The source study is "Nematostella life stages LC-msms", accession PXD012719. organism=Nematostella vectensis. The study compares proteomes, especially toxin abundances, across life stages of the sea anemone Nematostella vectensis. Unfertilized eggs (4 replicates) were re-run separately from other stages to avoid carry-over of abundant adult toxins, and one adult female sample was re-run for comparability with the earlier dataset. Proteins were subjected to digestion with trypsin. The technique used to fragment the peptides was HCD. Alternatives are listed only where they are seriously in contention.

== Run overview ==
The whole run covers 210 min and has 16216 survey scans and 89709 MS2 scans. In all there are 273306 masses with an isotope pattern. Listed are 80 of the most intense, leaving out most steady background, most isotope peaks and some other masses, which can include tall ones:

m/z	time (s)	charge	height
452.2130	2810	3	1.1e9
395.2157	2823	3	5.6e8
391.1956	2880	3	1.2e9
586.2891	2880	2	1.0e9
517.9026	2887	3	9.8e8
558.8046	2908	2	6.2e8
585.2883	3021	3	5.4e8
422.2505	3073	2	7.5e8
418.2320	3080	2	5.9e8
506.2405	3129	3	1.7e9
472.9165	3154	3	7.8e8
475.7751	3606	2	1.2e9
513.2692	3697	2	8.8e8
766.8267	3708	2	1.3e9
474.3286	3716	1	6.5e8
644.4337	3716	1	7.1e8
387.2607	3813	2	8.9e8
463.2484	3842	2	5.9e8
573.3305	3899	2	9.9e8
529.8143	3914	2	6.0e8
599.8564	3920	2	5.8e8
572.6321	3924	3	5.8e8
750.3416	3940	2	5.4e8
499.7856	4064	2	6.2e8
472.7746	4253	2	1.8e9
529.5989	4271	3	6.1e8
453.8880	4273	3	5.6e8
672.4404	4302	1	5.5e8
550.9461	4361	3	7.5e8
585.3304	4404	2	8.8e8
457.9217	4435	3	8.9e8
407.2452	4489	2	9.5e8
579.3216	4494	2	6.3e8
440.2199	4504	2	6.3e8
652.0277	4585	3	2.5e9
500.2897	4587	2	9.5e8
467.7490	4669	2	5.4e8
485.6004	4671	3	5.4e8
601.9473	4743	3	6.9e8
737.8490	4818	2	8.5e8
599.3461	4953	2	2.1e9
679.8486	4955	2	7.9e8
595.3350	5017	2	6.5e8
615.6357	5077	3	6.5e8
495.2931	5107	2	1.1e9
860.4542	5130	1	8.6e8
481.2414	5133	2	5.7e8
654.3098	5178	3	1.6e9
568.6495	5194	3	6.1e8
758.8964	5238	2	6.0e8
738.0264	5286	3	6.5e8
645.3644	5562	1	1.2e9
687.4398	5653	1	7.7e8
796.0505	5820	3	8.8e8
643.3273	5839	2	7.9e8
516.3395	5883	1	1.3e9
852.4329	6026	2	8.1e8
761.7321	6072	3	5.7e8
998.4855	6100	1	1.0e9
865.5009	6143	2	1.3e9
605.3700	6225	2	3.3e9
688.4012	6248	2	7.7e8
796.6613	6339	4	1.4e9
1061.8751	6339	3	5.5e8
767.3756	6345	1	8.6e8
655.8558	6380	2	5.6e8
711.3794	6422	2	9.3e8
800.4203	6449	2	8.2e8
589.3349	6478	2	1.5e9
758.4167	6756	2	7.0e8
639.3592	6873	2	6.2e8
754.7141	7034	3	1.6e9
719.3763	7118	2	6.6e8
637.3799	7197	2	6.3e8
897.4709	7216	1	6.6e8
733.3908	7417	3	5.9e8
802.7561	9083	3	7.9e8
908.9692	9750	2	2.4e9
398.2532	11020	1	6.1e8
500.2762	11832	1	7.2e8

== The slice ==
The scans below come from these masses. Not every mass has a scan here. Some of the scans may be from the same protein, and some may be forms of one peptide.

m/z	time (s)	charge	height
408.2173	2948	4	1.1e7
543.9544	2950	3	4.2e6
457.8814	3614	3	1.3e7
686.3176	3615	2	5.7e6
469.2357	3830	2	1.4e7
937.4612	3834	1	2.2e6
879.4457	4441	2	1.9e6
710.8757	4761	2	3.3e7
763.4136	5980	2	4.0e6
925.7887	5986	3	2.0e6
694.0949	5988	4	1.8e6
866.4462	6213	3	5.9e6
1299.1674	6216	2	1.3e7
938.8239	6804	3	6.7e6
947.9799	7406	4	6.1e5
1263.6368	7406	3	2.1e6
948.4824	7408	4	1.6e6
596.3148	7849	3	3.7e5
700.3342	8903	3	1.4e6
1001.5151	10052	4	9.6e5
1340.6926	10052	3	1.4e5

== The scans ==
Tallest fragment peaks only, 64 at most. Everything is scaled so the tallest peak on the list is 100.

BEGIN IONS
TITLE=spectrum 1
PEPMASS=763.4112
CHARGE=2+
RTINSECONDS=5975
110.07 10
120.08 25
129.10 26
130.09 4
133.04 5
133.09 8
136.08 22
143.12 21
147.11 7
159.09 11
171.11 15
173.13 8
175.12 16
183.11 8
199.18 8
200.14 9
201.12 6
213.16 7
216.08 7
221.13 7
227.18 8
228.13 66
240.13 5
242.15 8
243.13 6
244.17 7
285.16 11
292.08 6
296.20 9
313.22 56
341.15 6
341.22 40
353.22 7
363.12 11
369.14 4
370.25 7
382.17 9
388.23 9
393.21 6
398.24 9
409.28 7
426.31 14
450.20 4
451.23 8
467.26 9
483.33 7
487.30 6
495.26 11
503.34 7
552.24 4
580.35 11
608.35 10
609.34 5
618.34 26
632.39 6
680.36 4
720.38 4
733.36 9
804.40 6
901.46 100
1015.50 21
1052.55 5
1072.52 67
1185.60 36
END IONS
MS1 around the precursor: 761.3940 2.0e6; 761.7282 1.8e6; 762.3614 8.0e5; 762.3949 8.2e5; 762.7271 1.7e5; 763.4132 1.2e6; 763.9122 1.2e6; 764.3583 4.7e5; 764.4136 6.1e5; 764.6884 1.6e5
Peptide call: LGGILGNPADMVNVR
Est. probability: 99%
Protein: Mitochondrial dicarboxylate carrier (NEMVEDRAFT_v1g189804, A7SH35)
Ions assigned:
y1+: 175.12
y3+: 388.23
y4+: 487.30
y5+: 618.34
y6+: 733.36
y7+: 804.40
y8+: 901.46
y8++: 451.23
y9+: 1015.50
y10+: 1072.52
y11+: 1185.60
b2+: 171.11
b3+: 228.13
b4+: 341.22
b7-NH3+: 608.35
a2+: 143.12
a3+: 200.14
a4+: 313.22
int. IL-CO: 199.18
int. IL: 227.18
int. LGN: 285.16
int. ILGN: 398.24

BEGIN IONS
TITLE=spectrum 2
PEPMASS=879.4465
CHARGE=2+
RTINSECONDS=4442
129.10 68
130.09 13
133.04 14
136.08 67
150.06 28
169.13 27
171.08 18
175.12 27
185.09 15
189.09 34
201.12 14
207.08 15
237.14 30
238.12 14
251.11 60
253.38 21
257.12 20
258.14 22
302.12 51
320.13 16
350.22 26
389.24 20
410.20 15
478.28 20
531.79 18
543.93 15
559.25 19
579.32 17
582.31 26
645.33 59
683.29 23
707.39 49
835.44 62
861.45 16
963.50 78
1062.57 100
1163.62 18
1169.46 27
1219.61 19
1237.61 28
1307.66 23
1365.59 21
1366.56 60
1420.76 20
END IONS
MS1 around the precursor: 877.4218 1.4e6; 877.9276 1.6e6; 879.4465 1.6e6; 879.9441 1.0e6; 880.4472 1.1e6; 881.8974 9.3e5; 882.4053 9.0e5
Peptide call: VHLQTQQQVTSGLSTM
Est. probability: 99%
Protein: Mitochondrial dicarboxylate carrier (NEMVEDRAFT_v1g189804, A7SH35)
Ions assigned:
y1+: 150.06
y2+: 251.11
b2+: 237.14
b3+: 350.22
b4+: 478.28
b5+: 579.32
b6+: 707.39
b7+: 835.44
b8+: 963.50
b9+: 1062.57
b9++: 531.79
b10+: 1163.62
b10++: 582.31
b12+: 1307.66
b13+: 1420.76
y3-H2O+: 320.13
b12-H2O++: 645.33
int. TS-H2O: 171.08
int. TS: 189.09
int. VT: 201.12
int. QQ: 257.12
int. SGL: 258.14

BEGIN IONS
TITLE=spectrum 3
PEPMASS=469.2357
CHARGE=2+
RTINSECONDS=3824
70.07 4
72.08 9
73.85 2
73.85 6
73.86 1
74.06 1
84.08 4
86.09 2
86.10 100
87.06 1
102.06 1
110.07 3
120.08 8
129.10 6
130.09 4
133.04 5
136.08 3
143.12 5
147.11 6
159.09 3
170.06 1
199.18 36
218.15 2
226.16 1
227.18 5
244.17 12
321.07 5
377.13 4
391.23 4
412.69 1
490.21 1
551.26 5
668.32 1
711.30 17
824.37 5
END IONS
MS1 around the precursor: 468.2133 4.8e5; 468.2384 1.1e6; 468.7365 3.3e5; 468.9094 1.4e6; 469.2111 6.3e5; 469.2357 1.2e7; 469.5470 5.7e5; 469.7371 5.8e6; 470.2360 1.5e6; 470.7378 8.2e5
Peptide call: LLC(cam)C(cam)FPK
Est. probability: 99%
Protein: ZU5 domain-containing protein (NEMVEDRAFT_v1g92223, A7RSW5)
Ions assigned:
y1+: 147.11
y2+: 244.17
y3+: 391.23
y4+: 551.26
y5+: 711.30
y6+: 824.37
y6++: 412.69
b2+: 227.18
y1-H2O+: 129.10
y1-NH3+: 130.09
y2-H2O+: 226.16
a2+: 199.18
int. C(cam)C(cam): 321.07
immonium P: 70.07
immonium K-NH3: 84.08
immonium L/I: 86.10
immonium F: 120.08
immonium C(cam): 133.04

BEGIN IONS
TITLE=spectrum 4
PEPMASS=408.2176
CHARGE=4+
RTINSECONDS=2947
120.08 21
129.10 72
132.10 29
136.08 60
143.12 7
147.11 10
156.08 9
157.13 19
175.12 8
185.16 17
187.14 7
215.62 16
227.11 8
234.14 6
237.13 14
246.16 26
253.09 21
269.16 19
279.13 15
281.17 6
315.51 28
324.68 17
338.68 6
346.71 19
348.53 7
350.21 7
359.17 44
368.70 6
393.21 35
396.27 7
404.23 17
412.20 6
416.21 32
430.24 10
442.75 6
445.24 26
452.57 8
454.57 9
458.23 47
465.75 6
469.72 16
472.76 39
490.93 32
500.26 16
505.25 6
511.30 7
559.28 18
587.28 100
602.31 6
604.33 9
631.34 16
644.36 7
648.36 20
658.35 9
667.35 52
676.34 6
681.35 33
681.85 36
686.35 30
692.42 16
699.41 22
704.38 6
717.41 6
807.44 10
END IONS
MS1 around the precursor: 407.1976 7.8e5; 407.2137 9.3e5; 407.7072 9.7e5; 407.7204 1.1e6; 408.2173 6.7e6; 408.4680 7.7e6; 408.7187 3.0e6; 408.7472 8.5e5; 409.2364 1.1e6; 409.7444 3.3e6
Peptide call: SRDVEVHDGRPIHI
Est. probability: 99%
Protein: ZU5 domain-containing protein (NEMVEDRAFT_v1g92223, A7RSW5)
Ions assigned:
y1+: 132.10
y2+: 269.16
y6+: 692.42
y6++: 346.71
y7+: 807.44
y7++: 404.23
y8++: 472.76
y8+++: 315.51
y9+++: 348.53
b3+: 359.17
b4+: 458.23
b5+: 587.28
b6+: 686.35
b7++: 412.20
b8++: 469.72
b12++: 681.35
b12+++: 454.57
b13+++: 500.26
b2-NH3+: 227.11
a4+: 430.24
a5+: 559.28
a6+: 658.35
b12++ iso1: 681.85

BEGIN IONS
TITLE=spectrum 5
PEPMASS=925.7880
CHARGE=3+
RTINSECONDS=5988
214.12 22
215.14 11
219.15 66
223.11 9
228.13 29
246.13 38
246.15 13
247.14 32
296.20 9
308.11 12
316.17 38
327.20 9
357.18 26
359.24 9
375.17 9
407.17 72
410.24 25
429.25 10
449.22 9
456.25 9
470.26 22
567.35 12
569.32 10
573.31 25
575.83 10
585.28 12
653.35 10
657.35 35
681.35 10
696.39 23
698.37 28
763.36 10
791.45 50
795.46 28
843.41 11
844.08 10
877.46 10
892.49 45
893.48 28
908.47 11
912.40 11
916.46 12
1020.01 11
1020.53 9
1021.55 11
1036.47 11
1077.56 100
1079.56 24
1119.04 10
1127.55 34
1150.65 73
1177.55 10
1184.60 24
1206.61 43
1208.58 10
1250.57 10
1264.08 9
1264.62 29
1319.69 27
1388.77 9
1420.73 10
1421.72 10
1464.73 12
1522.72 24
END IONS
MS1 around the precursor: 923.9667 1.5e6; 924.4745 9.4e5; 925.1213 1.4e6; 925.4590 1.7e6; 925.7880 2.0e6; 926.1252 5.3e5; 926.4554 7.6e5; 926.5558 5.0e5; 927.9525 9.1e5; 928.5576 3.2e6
Peptide call: VFC(cam)ITDDKMDKTLEGQTGFVEIAR via the M+2 peak
Est. probability: 99%
Protein: ZU5 domain-containing protein (NEMVEDRAFT_v1g92223, A7RSW5)
Ions assigned:
y2+: 246.15
y3+: 359.24
y7+: 791.45
y8+: 892.49
y9+: 1020.53
y10+: 1077.56
y11+: 1206.61
y12+: 1319.69
y13+: 1420.73
y20++: 1127.55
b2+: 247.14
b3+: 407.17
b22++: 1264.62
y20-NH3++: 1119.04
a2+: 219.15
int. C(cam)IT: 375.17

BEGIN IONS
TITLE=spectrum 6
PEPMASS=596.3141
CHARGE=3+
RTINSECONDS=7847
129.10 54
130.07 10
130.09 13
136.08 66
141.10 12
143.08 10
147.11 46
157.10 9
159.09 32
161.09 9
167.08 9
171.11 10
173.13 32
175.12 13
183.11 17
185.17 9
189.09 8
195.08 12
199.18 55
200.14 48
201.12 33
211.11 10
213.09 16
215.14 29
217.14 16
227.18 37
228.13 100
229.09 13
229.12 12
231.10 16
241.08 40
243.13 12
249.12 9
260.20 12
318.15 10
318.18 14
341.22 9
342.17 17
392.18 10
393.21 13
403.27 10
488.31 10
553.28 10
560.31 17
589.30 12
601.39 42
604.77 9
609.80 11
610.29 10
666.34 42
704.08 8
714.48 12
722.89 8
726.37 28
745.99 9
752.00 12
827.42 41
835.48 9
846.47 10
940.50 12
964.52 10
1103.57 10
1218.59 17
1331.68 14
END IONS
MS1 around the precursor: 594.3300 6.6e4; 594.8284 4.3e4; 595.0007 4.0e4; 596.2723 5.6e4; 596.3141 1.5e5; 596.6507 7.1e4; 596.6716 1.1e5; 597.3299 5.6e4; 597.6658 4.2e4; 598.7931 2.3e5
Peptide call: INNIIDYLTHEVWR via the M+1 peak
Est. probability: 99%
Protein: AAA+ ATPase domain-containing protein (NEMVEDRAFT_v1g171736, A7SKZ5)
Ions assigned:
y1+: 175.12
y4+: 589.30
y5+: 726.37
y6+: 827.42
y7+: 940.50
y8+: 1103.57
y9+: 1218.59
y9++: 609.80
y10+: 1331.68
y10++: 666.34
y11++: 722.89
b2+: 228.13
b3+: 342.17
b2-NH3+: 211.11
a2+: 200.14
int. NII: 341.22
int. IDY: 392.18
immonium Y: 136.08
immonium W: 159.09

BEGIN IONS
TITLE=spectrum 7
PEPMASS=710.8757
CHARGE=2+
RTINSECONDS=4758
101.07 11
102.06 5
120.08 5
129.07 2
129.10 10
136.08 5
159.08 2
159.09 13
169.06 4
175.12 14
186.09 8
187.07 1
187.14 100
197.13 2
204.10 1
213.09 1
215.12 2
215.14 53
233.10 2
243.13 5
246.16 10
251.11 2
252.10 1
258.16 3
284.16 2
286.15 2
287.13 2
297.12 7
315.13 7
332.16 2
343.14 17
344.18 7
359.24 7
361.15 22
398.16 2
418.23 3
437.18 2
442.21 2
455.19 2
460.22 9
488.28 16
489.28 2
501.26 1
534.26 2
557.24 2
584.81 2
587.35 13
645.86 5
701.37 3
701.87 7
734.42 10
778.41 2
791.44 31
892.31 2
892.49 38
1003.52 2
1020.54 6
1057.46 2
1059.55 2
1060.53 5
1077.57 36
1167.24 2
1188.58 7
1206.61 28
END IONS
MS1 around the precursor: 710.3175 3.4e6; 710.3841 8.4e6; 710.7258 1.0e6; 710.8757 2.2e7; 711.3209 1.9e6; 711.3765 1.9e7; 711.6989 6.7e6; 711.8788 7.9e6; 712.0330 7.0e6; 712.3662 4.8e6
Peptide call: TLEGQTGFVEIAR
Est. probability: 99%
Protein: ZU5 domain-containing protein (NEMVEDRAFT_v1g92223, A7RSW5)
Ions assigned:
y1+: 175.12
y2+: 246.16
y3+: 359.24
y4+: 488.28
y5+: 587.35
y6+: 734.42
y7+: 791.44
y8+: 892.49
y9+: 1020.54
y10+: 1077.57
y11+: 1206.61
b2+: 215.14
b3+: 344.18
y9-NH3+: 1003.52
y10-H2O+: 1059.55
y10-NH3+: 1060.53
b2-H2O+: 197.13
a2+: 187.14
p-H2O++: 701.87
int. EG-H2O: 169.06
int. GQ: 186.09
int. EG: 187.07
int. LE: 243.13
int. GQT: 287.13
int. EGQ-H2O: 297.12
int. EGQ: 315.13
immonium Q: 101.07
immonium E: 102.06
immonium F: 120.08

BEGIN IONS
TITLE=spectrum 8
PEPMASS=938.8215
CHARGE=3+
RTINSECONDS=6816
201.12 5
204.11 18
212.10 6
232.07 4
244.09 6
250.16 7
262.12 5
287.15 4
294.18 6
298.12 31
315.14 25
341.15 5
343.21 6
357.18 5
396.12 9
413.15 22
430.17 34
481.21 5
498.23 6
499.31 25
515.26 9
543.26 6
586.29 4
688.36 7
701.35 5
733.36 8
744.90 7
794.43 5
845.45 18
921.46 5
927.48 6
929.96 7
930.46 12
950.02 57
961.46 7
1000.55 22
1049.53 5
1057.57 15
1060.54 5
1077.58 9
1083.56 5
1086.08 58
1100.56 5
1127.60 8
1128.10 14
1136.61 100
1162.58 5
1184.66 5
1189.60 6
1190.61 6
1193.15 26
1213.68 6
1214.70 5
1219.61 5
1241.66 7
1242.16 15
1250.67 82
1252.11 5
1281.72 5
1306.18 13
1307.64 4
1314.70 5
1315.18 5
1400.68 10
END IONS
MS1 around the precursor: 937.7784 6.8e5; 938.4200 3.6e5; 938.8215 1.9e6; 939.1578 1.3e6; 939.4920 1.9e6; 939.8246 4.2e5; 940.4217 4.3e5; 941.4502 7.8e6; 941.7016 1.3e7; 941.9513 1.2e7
Peptide call: WQDITGNTPLTVIGANASFTIDRPAR
Est. probability: 99%
Protein: ZU5 domain-containing protein (NEMVEDRAFT_v1g92223, A7RSW5)
Ions assigned:
y3+: 343.21
y4+: 499.31
y4++: 250.16
y13++: 688.36
y14++: 744.90
y15++: 794.43
y18++: 950.02
y19++: 1000.55
y20++: 1057.57
y21++: 1086.08
y22++: 1136.61
y23++: 1193.15
y24++: 1250.67
y25++: 1314.70
b2+: 315.14
b3+: 430.17
b4+: 543.26
y22-H2O++: 1127.60
y22-NH3++: 1128.10
y24-H2O++: 1241.66
y24-NH3++: 1242.16
y25-NH3++: 1306.18
b2-NH3+: 298.12
b3-NH3+: 413.15
a2+: 287.15
a4+: 515.26
int. TV: 201.12
int. QD: 244.09
int. QDI: 357.18

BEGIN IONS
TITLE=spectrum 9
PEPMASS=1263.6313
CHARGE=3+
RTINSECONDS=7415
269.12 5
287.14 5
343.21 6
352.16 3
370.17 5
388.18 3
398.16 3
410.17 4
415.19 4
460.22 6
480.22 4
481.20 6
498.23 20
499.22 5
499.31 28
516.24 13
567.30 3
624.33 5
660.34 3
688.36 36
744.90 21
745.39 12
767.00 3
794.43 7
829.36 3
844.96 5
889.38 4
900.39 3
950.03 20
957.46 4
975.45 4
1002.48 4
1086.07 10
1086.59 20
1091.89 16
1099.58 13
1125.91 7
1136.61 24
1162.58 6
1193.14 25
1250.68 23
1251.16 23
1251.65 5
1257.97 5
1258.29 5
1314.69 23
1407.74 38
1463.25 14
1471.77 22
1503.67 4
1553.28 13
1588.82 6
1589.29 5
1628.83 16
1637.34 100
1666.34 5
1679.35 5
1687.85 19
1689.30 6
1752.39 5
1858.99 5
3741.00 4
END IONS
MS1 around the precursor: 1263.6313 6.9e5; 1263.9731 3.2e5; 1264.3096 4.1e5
Compared with scan 8, the neutral mass is about 974.43 Da heavier. The peaks in common include scan 8's y14++, y15++, y18++, y21++, y22++, y23++, y24++ and y25++.
Peptide call: AGSAQTPAYQWQDITGNTPLTVIGANASFTIDRPAR
Est. probability: 90%
Protein: ZU5 domain-containing protein (NEMVEDRAFT_v1g92223, A7RSW5)
Ions assigned:
y3+: 343.21
y4+: 499.31
y10++: 567.30
y11++: 624.33
y13++: 688.36
y14++: 744.90
y15++: 794.43
y16++: 844.96
y18++: 950.03
y21++: 1086.07
y22++: 1136.61
y23++: 1193.14
y24++: 1250.68
y25++: 1314.69
y26++: 1407.74
y27++: 1471.77
y28++: 1553.28
y29++: 1588.82
y30++: 1637.34
y31++: 1687.85
b4+: 287.14
b5+: 415.19
b6+: 516.24
b10+: 975.45
y27-NH3++: 1463.25
y30-NH3++: 1628.83
y31-NH3++: 1679.35
b4-H2O+: 269.12
b5-NH3+: 398.16
b6-H2O+: 498.23
b6-NH3+: 499.22
b10-H2O+: 957.46
p-NH3+++: 1257.97
int. GNTP: 370.17
int. SAQT: 388.18
int. PAYQ: 460.22

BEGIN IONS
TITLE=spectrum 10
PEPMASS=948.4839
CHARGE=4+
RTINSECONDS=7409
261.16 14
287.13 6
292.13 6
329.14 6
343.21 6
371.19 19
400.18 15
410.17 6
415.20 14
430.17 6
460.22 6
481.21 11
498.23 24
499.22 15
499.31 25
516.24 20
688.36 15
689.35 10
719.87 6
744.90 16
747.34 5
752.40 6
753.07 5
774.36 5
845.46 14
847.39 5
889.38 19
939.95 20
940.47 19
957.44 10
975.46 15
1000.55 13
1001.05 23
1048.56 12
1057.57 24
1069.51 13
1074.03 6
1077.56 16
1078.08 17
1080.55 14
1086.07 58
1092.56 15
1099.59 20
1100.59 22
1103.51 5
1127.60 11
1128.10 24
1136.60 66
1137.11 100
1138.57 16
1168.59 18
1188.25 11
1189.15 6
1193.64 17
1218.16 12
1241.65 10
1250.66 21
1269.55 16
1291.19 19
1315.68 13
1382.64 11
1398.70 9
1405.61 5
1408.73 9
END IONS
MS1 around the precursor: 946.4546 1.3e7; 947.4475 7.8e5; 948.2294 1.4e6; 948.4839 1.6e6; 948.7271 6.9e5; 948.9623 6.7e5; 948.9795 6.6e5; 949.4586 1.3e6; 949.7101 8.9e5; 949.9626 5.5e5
Peptide call: AGSAQTPAYQWQDITGNTPLTVIGANASFTIDRPAR via the M+2 peak
Est. probability: 90%
Protein: ZU5 domain-containing protein (NEMVEDRAFT_v1g92223, A7RSW5)
Ions assigned:
y3+: 343.21
y4+: 499.31
y13++: 688.36
y14++: 744.90
y19++: 1000.55
y20++: 1057.57
y22++: 1136.60
y24++: 1250.66
b4+: 287.13
b5+: 415.20
b6+: 516.24
b9+: 847.39
b10+: 975.46
y20-H2O++: 1048.56
y21-NH3++: 1077.56
y22-H2O++: 1127.60
y22-NH3++: 1128.10
y24-H2O++: 1241.65
b6-H2O+: 498.23
b6-NH3+: 499.22
b10-H2O+: 957.44
int. YQ: 292.13
int. WQD: 430.17
int. PAYQ: 460.22
int. PAYQWQ: 774.36
y19++ iso1: 1001.05
y22++ iso1: 1137.11

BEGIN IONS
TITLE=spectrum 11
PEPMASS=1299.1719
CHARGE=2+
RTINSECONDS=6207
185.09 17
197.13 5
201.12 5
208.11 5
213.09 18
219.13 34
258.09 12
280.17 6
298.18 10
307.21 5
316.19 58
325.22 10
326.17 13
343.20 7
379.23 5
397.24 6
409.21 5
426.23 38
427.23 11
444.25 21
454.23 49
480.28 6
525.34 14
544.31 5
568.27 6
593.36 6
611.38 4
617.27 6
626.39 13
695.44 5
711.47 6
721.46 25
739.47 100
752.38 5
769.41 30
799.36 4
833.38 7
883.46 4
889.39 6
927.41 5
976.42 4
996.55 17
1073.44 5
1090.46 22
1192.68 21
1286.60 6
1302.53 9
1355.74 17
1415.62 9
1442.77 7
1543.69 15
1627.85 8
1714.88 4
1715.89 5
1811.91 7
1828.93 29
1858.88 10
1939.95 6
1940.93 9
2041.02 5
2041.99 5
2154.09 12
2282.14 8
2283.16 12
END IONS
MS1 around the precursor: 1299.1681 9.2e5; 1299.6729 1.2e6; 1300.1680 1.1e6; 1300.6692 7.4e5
Peptide call: KPVTVTIPC(cam)PVYSGQSNPDIQPSL
Est. probability: 99%
Protein: ZU5 domain-containing protein (NEMVEDRAFT_v1g92223, A7RSW5)
Ions assigned:
y2+: 219.13
y3+: 316.19
y4+: 444.25
y7+: 769.41
y8+: 883.46
y17+: 1858.88
b3+: 325.22
b5+: 525.34
b6+: 626.39
b7+: 739.47
b9+: 996.55
b11+: 1192.68
b12+: 1355.74
b13+: 1442.77
b15+: 1627.85
b16+: 1714.88
b17+: 1828.93
b19+: 2041.02
b20+: 2154.09
b21+: 2282.14
y2-H2O+: 201.12
y3-H2O+: 298.18
y4-H2O+: 426.23
y7-NH3+: 752.38
b3-H2O+: 307.21
b7-H2O+: 721.46
b17-NH3+: 1811.91
a7+: 711.47
int. PS: 185.09
int. PV: 197.13
int. PD: 213.09
int. PC(cam): 258.09
int. PDI: 326.17
int. PVTV: 397.24
int. PDIQ: 454.23
int. PVTVTI: 611.38
int. PC(cam)PVY: 617.27
b16+ iso1: 1715.89
b21+ iso1: 2283.16

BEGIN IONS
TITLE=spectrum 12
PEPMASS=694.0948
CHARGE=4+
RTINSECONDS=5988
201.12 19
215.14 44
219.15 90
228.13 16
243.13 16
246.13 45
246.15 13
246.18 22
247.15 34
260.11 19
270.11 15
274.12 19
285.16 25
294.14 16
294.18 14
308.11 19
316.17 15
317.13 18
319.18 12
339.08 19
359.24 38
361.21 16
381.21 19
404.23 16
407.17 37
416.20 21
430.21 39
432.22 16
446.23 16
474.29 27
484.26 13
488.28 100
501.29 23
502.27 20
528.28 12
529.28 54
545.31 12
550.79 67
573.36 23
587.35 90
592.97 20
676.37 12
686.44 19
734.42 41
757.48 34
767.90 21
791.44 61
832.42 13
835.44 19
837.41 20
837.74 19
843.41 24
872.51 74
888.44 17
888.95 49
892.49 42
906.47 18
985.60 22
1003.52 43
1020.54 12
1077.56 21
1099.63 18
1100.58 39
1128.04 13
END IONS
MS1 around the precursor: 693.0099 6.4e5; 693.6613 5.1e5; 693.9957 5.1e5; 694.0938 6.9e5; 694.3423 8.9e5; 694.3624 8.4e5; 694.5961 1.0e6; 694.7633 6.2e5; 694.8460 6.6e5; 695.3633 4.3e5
Relative to scan 7, the neutral mass is about 1352.61 Da heavier. Shared peaks include scan 7's y3+, y4+, y5+, y6+, y7+, y8+, y9+ and y10+.
Peptide call: VFC(cam)ITDDKMDKTLEGQTGFVEIAR
Est. probability: 99%
Protein: ZU5 domain-containing protein (NEMVEDRAFT_v1g92223, A7RSW5)
Ions assigned:
y2+: 246.15
y3+: 359.24
y4+: 488.28
y5+: 587.35
y5++: 294.18
y6+: 734.42
y7+: 791.44
y8+: 892.49
y9+: 1020.54
y10+: 1077.56
b2+: 247.15
b3+: 407.17
b22+++: 843.41
y9-NH3+: 1003.52
y9-NH3++: 502.27
y16-H2O++: 888.95
a2+: 219.15
int. IT: 215.14
int. LE: 243.13
int. C(cam)I-CO: 246.13
int. C(cam)I: 274.12
int. FC(cam): 308.11

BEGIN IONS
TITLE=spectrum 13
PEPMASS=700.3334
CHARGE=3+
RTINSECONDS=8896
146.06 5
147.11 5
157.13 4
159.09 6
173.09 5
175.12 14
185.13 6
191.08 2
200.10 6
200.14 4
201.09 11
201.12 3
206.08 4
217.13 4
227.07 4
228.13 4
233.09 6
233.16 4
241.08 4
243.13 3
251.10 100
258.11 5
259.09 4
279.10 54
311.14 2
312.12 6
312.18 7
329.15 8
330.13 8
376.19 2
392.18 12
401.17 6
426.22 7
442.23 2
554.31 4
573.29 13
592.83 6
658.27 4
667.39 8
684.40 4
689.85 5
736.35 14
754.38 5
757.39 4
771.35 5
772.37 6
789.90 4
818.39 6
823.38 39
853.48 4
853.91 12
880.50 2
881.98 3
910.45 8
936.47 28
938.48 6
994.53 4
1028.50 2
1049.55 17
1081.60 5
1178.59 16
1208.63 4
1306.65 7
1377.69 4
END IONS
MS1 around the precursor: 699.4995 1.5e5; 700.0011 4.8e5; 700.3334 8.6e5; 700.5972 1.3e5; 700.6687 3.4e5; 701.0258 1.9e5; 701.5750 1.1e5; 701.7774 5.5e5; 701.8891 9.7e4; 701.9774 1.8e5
Peptide call: DYLAEEAQELLSYFNHR via the M+1 peak
Est. probability: 99%
Protein: AAA+ ATPase domain-containing protein (NEMVEDRAFT_v1g171736, A7SKZ5)
Ions assigned:
y1+: 175.12
y2+: 312.18
y3+: 426.22
y4+: 573.29
y5+: 736.35
y6+: 823.38
y7+: 936.47
y8+: 1049.55
y9+: 1178.59
y10+: 1306.65
y11+: 1377.69
y13++: 818.39
y14++: 853.91
y15++: 910.45
b2+: 279.10
b3+: 392.18
a2+: 251.10
int. LA-CO: 157.13
int. AE-CO: 173.09
int. LA: 185.13
int. AQ: 200.10
int. AE: 201.09
int. LS: 201.12
int. EE-H2O: 241.08
int. EL: 243.13
int. QE: 258.11
int. EE: 259.09
int. EAQ-H2O: 311.14
int. AEE-H2O: 312.12
int. EAQ: 329.15
int. AEE: 330.13
int. AEEA: 401.17
int. AQEL: 442.23

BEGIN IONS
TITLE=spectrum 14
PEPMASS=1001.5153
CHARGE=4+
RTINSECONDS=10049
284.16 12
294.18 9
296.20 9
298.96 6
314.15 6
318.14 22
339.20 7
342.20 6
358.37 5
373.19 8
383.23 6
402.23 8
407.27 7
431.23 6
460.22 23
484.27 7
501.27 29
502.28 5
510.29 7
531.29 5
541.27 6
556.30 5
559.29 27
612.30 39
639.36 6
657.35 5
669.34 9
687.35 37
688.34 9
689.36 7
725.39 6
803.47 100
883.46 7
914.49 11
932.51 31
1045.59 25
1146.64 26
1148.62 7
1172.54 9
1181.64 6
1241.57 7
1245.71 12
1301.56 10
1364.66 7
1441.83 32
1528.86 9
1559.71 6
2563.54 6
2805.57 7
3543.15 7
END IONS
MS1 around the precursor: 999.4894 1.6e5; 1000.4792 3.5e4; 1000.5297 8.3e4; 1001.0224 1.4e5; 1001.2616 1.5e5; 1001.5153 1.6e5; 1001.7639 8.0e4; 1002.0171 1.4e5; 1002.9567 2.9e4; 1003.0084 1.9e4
Peptide call: MSLQVQPVDENFNNLEEWVTVSPVVTLEPADIIFK via the M+2 peak
Est. probability: 85%
Protein: ZU5 domain-containing protein (NEMVEDRAFT_v1g92223, A7RSW5)
Ions assigned:
y2+: 294.18
y3+: 407.27
y7+: 803.47
y7++: 402.23
y8+: 932.51
y9+: 1045.59
y10+: 1146.64
y11+: 1245.71
y13+: 1441.83
y14+: 1528.86
b4+: 460.22
b5+: 559.29
b6+: 687.35
b8+: 883.46
b11+: 1241.57
y8-H2O+: 914.49
b3-H2O+: 314.15
b5-H2O+: 541.27
b6-H2O+: 669.34
int. VSP: 284.16
int. PVV: 296.20
int. DII: 342.20
int. VSPV: 383.23
int. PADII: 510.29

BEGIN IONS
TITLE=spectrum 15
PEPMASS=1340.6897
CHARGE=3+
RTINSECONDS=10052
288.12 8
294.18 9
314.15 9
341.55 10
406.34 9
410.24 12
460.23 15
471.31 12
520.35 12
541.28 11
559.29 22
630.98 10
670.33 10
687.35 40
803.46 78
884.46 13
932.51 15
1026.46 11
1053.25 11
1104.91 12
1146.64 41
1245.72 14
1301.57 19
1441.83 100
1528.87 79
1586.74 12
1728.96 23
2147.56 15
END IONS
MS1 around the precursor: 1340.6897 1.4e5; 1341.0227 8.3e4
Peptide call: MSLQVQP(ox)VDENFNNLEEWVTVSPVVTLEPADIIFK via the M+3 peak
Est. probability: 85%
Protein: ZU5 domain-containing protein (NEMVEDRAFT_v1g92223, A7RSW5)
Ions assigned:
y2+: 294.18
y4+: 520.35
y7+: 803.46
y8+: 932.51
y10+: 1146.64
y11+: 1245.72
y13+: 1441.83
y14+: 1528.87
b4+: 460.23
b5+: 559.29
b6+: 687.35
b3-H2O+: 314.15
b5-H2O+: 541.28

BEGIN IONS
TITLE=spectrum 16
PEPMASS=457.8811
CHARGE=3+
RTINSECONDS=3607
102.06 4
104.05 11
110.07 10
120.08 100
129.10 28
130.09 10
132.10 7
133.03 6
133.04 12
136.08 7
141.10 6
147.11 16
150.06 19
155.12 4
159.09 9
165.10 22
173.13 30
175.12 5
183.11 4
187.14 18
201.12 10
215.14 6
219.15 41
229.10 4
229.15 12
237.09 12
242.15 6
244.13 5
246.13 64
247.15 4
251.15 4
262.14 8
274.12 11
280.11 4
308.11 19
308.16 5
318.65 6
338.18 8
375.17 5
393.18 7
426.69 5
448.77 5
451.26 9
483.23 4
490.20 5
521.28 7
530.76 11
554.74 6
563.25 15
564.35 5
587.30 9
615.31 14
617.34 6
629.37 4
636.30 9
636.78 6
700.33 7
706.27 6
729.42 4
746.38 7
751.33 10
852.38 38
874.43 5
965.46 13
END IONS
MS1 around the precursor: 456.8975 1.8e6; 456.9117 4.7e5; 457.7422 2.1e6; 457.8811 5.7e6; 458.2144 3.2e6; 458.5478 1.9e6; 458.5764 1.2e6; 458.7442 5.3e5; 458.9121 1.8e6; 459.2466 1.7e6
Peptide call: VFC(cam)ITDDKMDK
Est. probability: 99%
Protein: ZU5 domain-containing protein (NEMVEDRAFT_v1g92223, A7RSW5)
Ions assigned:
y1+: 147.11
y2+: 262.14
y3+: 393.18
y4+: 521.28
y5+: 636.30
y5++: 318.65
y6+: 751.33
y7+: 852.38
y7++: 426.69
y8+: 965.46
y8++: 483.23
y9++: 563.25
y10++: 636.78
b2+: 247.15
y1-H2O+: 129.10
y1-NH3+: 130.09
y2-H2O+: 244.13
y3-H2O+: 375.17
y9-NH3++: 554.74
a2+: 219.15
int. IT-CO: 187.14
int. IT: 215.14
int. C(cam)I-CO: 246.13
int. C(cam)I: 274.12
int. FC(cam)-CO: 280.11
int. FC(cam): 308.11
int. C(cam)ITD: 490.20
immonium M: 104.05
immonium F: 120.08
immonium C(cam): 133.04

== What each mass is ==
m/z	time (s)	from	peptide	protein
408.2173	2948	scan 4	SRDVEVHDGRPIHI	ZU5 domain-containing protein (A7RSW5)
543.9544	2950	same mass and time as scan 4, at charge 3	SRDVEVHDGRPIHI	ZU5 domain-containing protein (A7RSW5)
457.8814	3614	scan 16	VFC(cam)ITDDKMDK	ZU5 domain-containing protein (A7RSW5)
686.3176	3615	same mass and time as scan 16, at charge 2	VFC(cam)ITDDKMDK	ZU5 domain-containing protein (A7RSW5)
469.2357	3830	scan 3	LLC(cam)C(cam)FPK	ZU5 domain-containing protein (A7RSW5)
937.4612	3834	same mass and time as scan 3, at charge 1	LLC(cam)C(cam)FPK	ZU5 domain-containing protein (A7RSW5)
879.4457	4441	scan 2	VHLQTQQQVTSGLSTM	Mitochondrial dicarboxylate carrier (A7SH35)
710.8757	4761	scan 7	TLEGQTGFVEIAR	ZU5 domain-containing protein (A7RSW5)
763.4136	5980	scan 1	LGGILGNPADMVNVR	Mitochondrial dicarboxylate carrier (A7SH35)
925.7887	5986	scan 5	VFC(cam)ITDDKMDKTLEGQTGFVEIAR via the M+2 peak	ZU5 domain-containing protein (A7RSW5)
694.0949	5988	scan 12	VFC(cam)ITDDKMDKTLEGQTGFVEIAR	ZU5 domain-containing protein (A7RSW5)
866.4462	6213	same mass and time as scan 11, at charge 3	KPVTVTIPC(cam)PVYSGQSNPDIQPSL	ZU5 domain-containing protein (A7RSW5)
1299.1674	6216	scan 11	KPVTVTIPC(cam)PVYSGQSNPDIQPSL	ZU5 domain-containing protein (A7RSW5)
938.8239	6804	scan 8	WQDITGNTPLTVIGANASFTIDRPAR	ZU5 domain-containing protein (A7RSW5)
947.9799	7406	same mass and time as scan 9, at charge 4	AGSAQTPAYQWQDITGNTPLTVIGANASFTIDRPAR	ZU5 domain-containing protein (A7RSW5)
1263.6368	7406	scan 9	AGSAQTPAYQWQDITGNTPLTVIGANASFTIDRPAR	ZU5 domain-containing protein (A7RSW5)
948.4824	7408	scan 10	AGSAQTPAYQWQDITGNTPLTVIGANASFTIDRPAR via the M+2 peak	ZU5 domain-containing protein (A7RSW5)
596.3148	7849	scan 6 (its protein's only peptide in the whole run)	INNIIDYLTHEVWR via the M+1 peak	AAA+ ATPase domain-containing protein (A7SKZ5) (rests on one peptide)
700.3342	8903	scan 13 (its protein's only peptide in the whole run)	DYLAEEAQELLSYFNHR via the M+1 peak	AAA+ ATPase domain-containing protein (A7SKZ5) (rests on one peptide)
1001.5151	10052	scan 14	MSLQVQPVDENFNNLEEWVTVSPVVTLEPADIIFK via the M+2 peak	ZU5 domain-containing protein (A7RSW5)
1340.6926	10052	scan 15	MSLQVQP(ox)VDENFNNLEEWVTVSPVVTLEPADIIFK via the M+3 peak	ZU5 domain-containing protein (A7RSW5)

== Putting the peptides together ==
- Scans 1 and 2: 2 peptides of Mitochondrial dicarboxylate carrier (NEMVEDRAFT_v1g189804, A7SH35). These scans cover residues 45-60 and 124-138 of its 299 residues.
- Scans 3, 4, 5, 7, 8, 9, 10, 11, 12, 14, 15 and 16: 9 peptides of ZU5 domain-containing protein (NEMVEDRAFT_v1g92223, A7RSW5). These scans cover residues 215-273, 275-281, 285-320 and 369-406 of its 437 residues.
- Scans 6 and 13: 2 peptides of AAA+ ATPase domain-containing protein (NEMVEDRAFT_v1g171736, A7SKZ5). These scans cover residues 927-943 and 3857-3870 of its 4614 residues.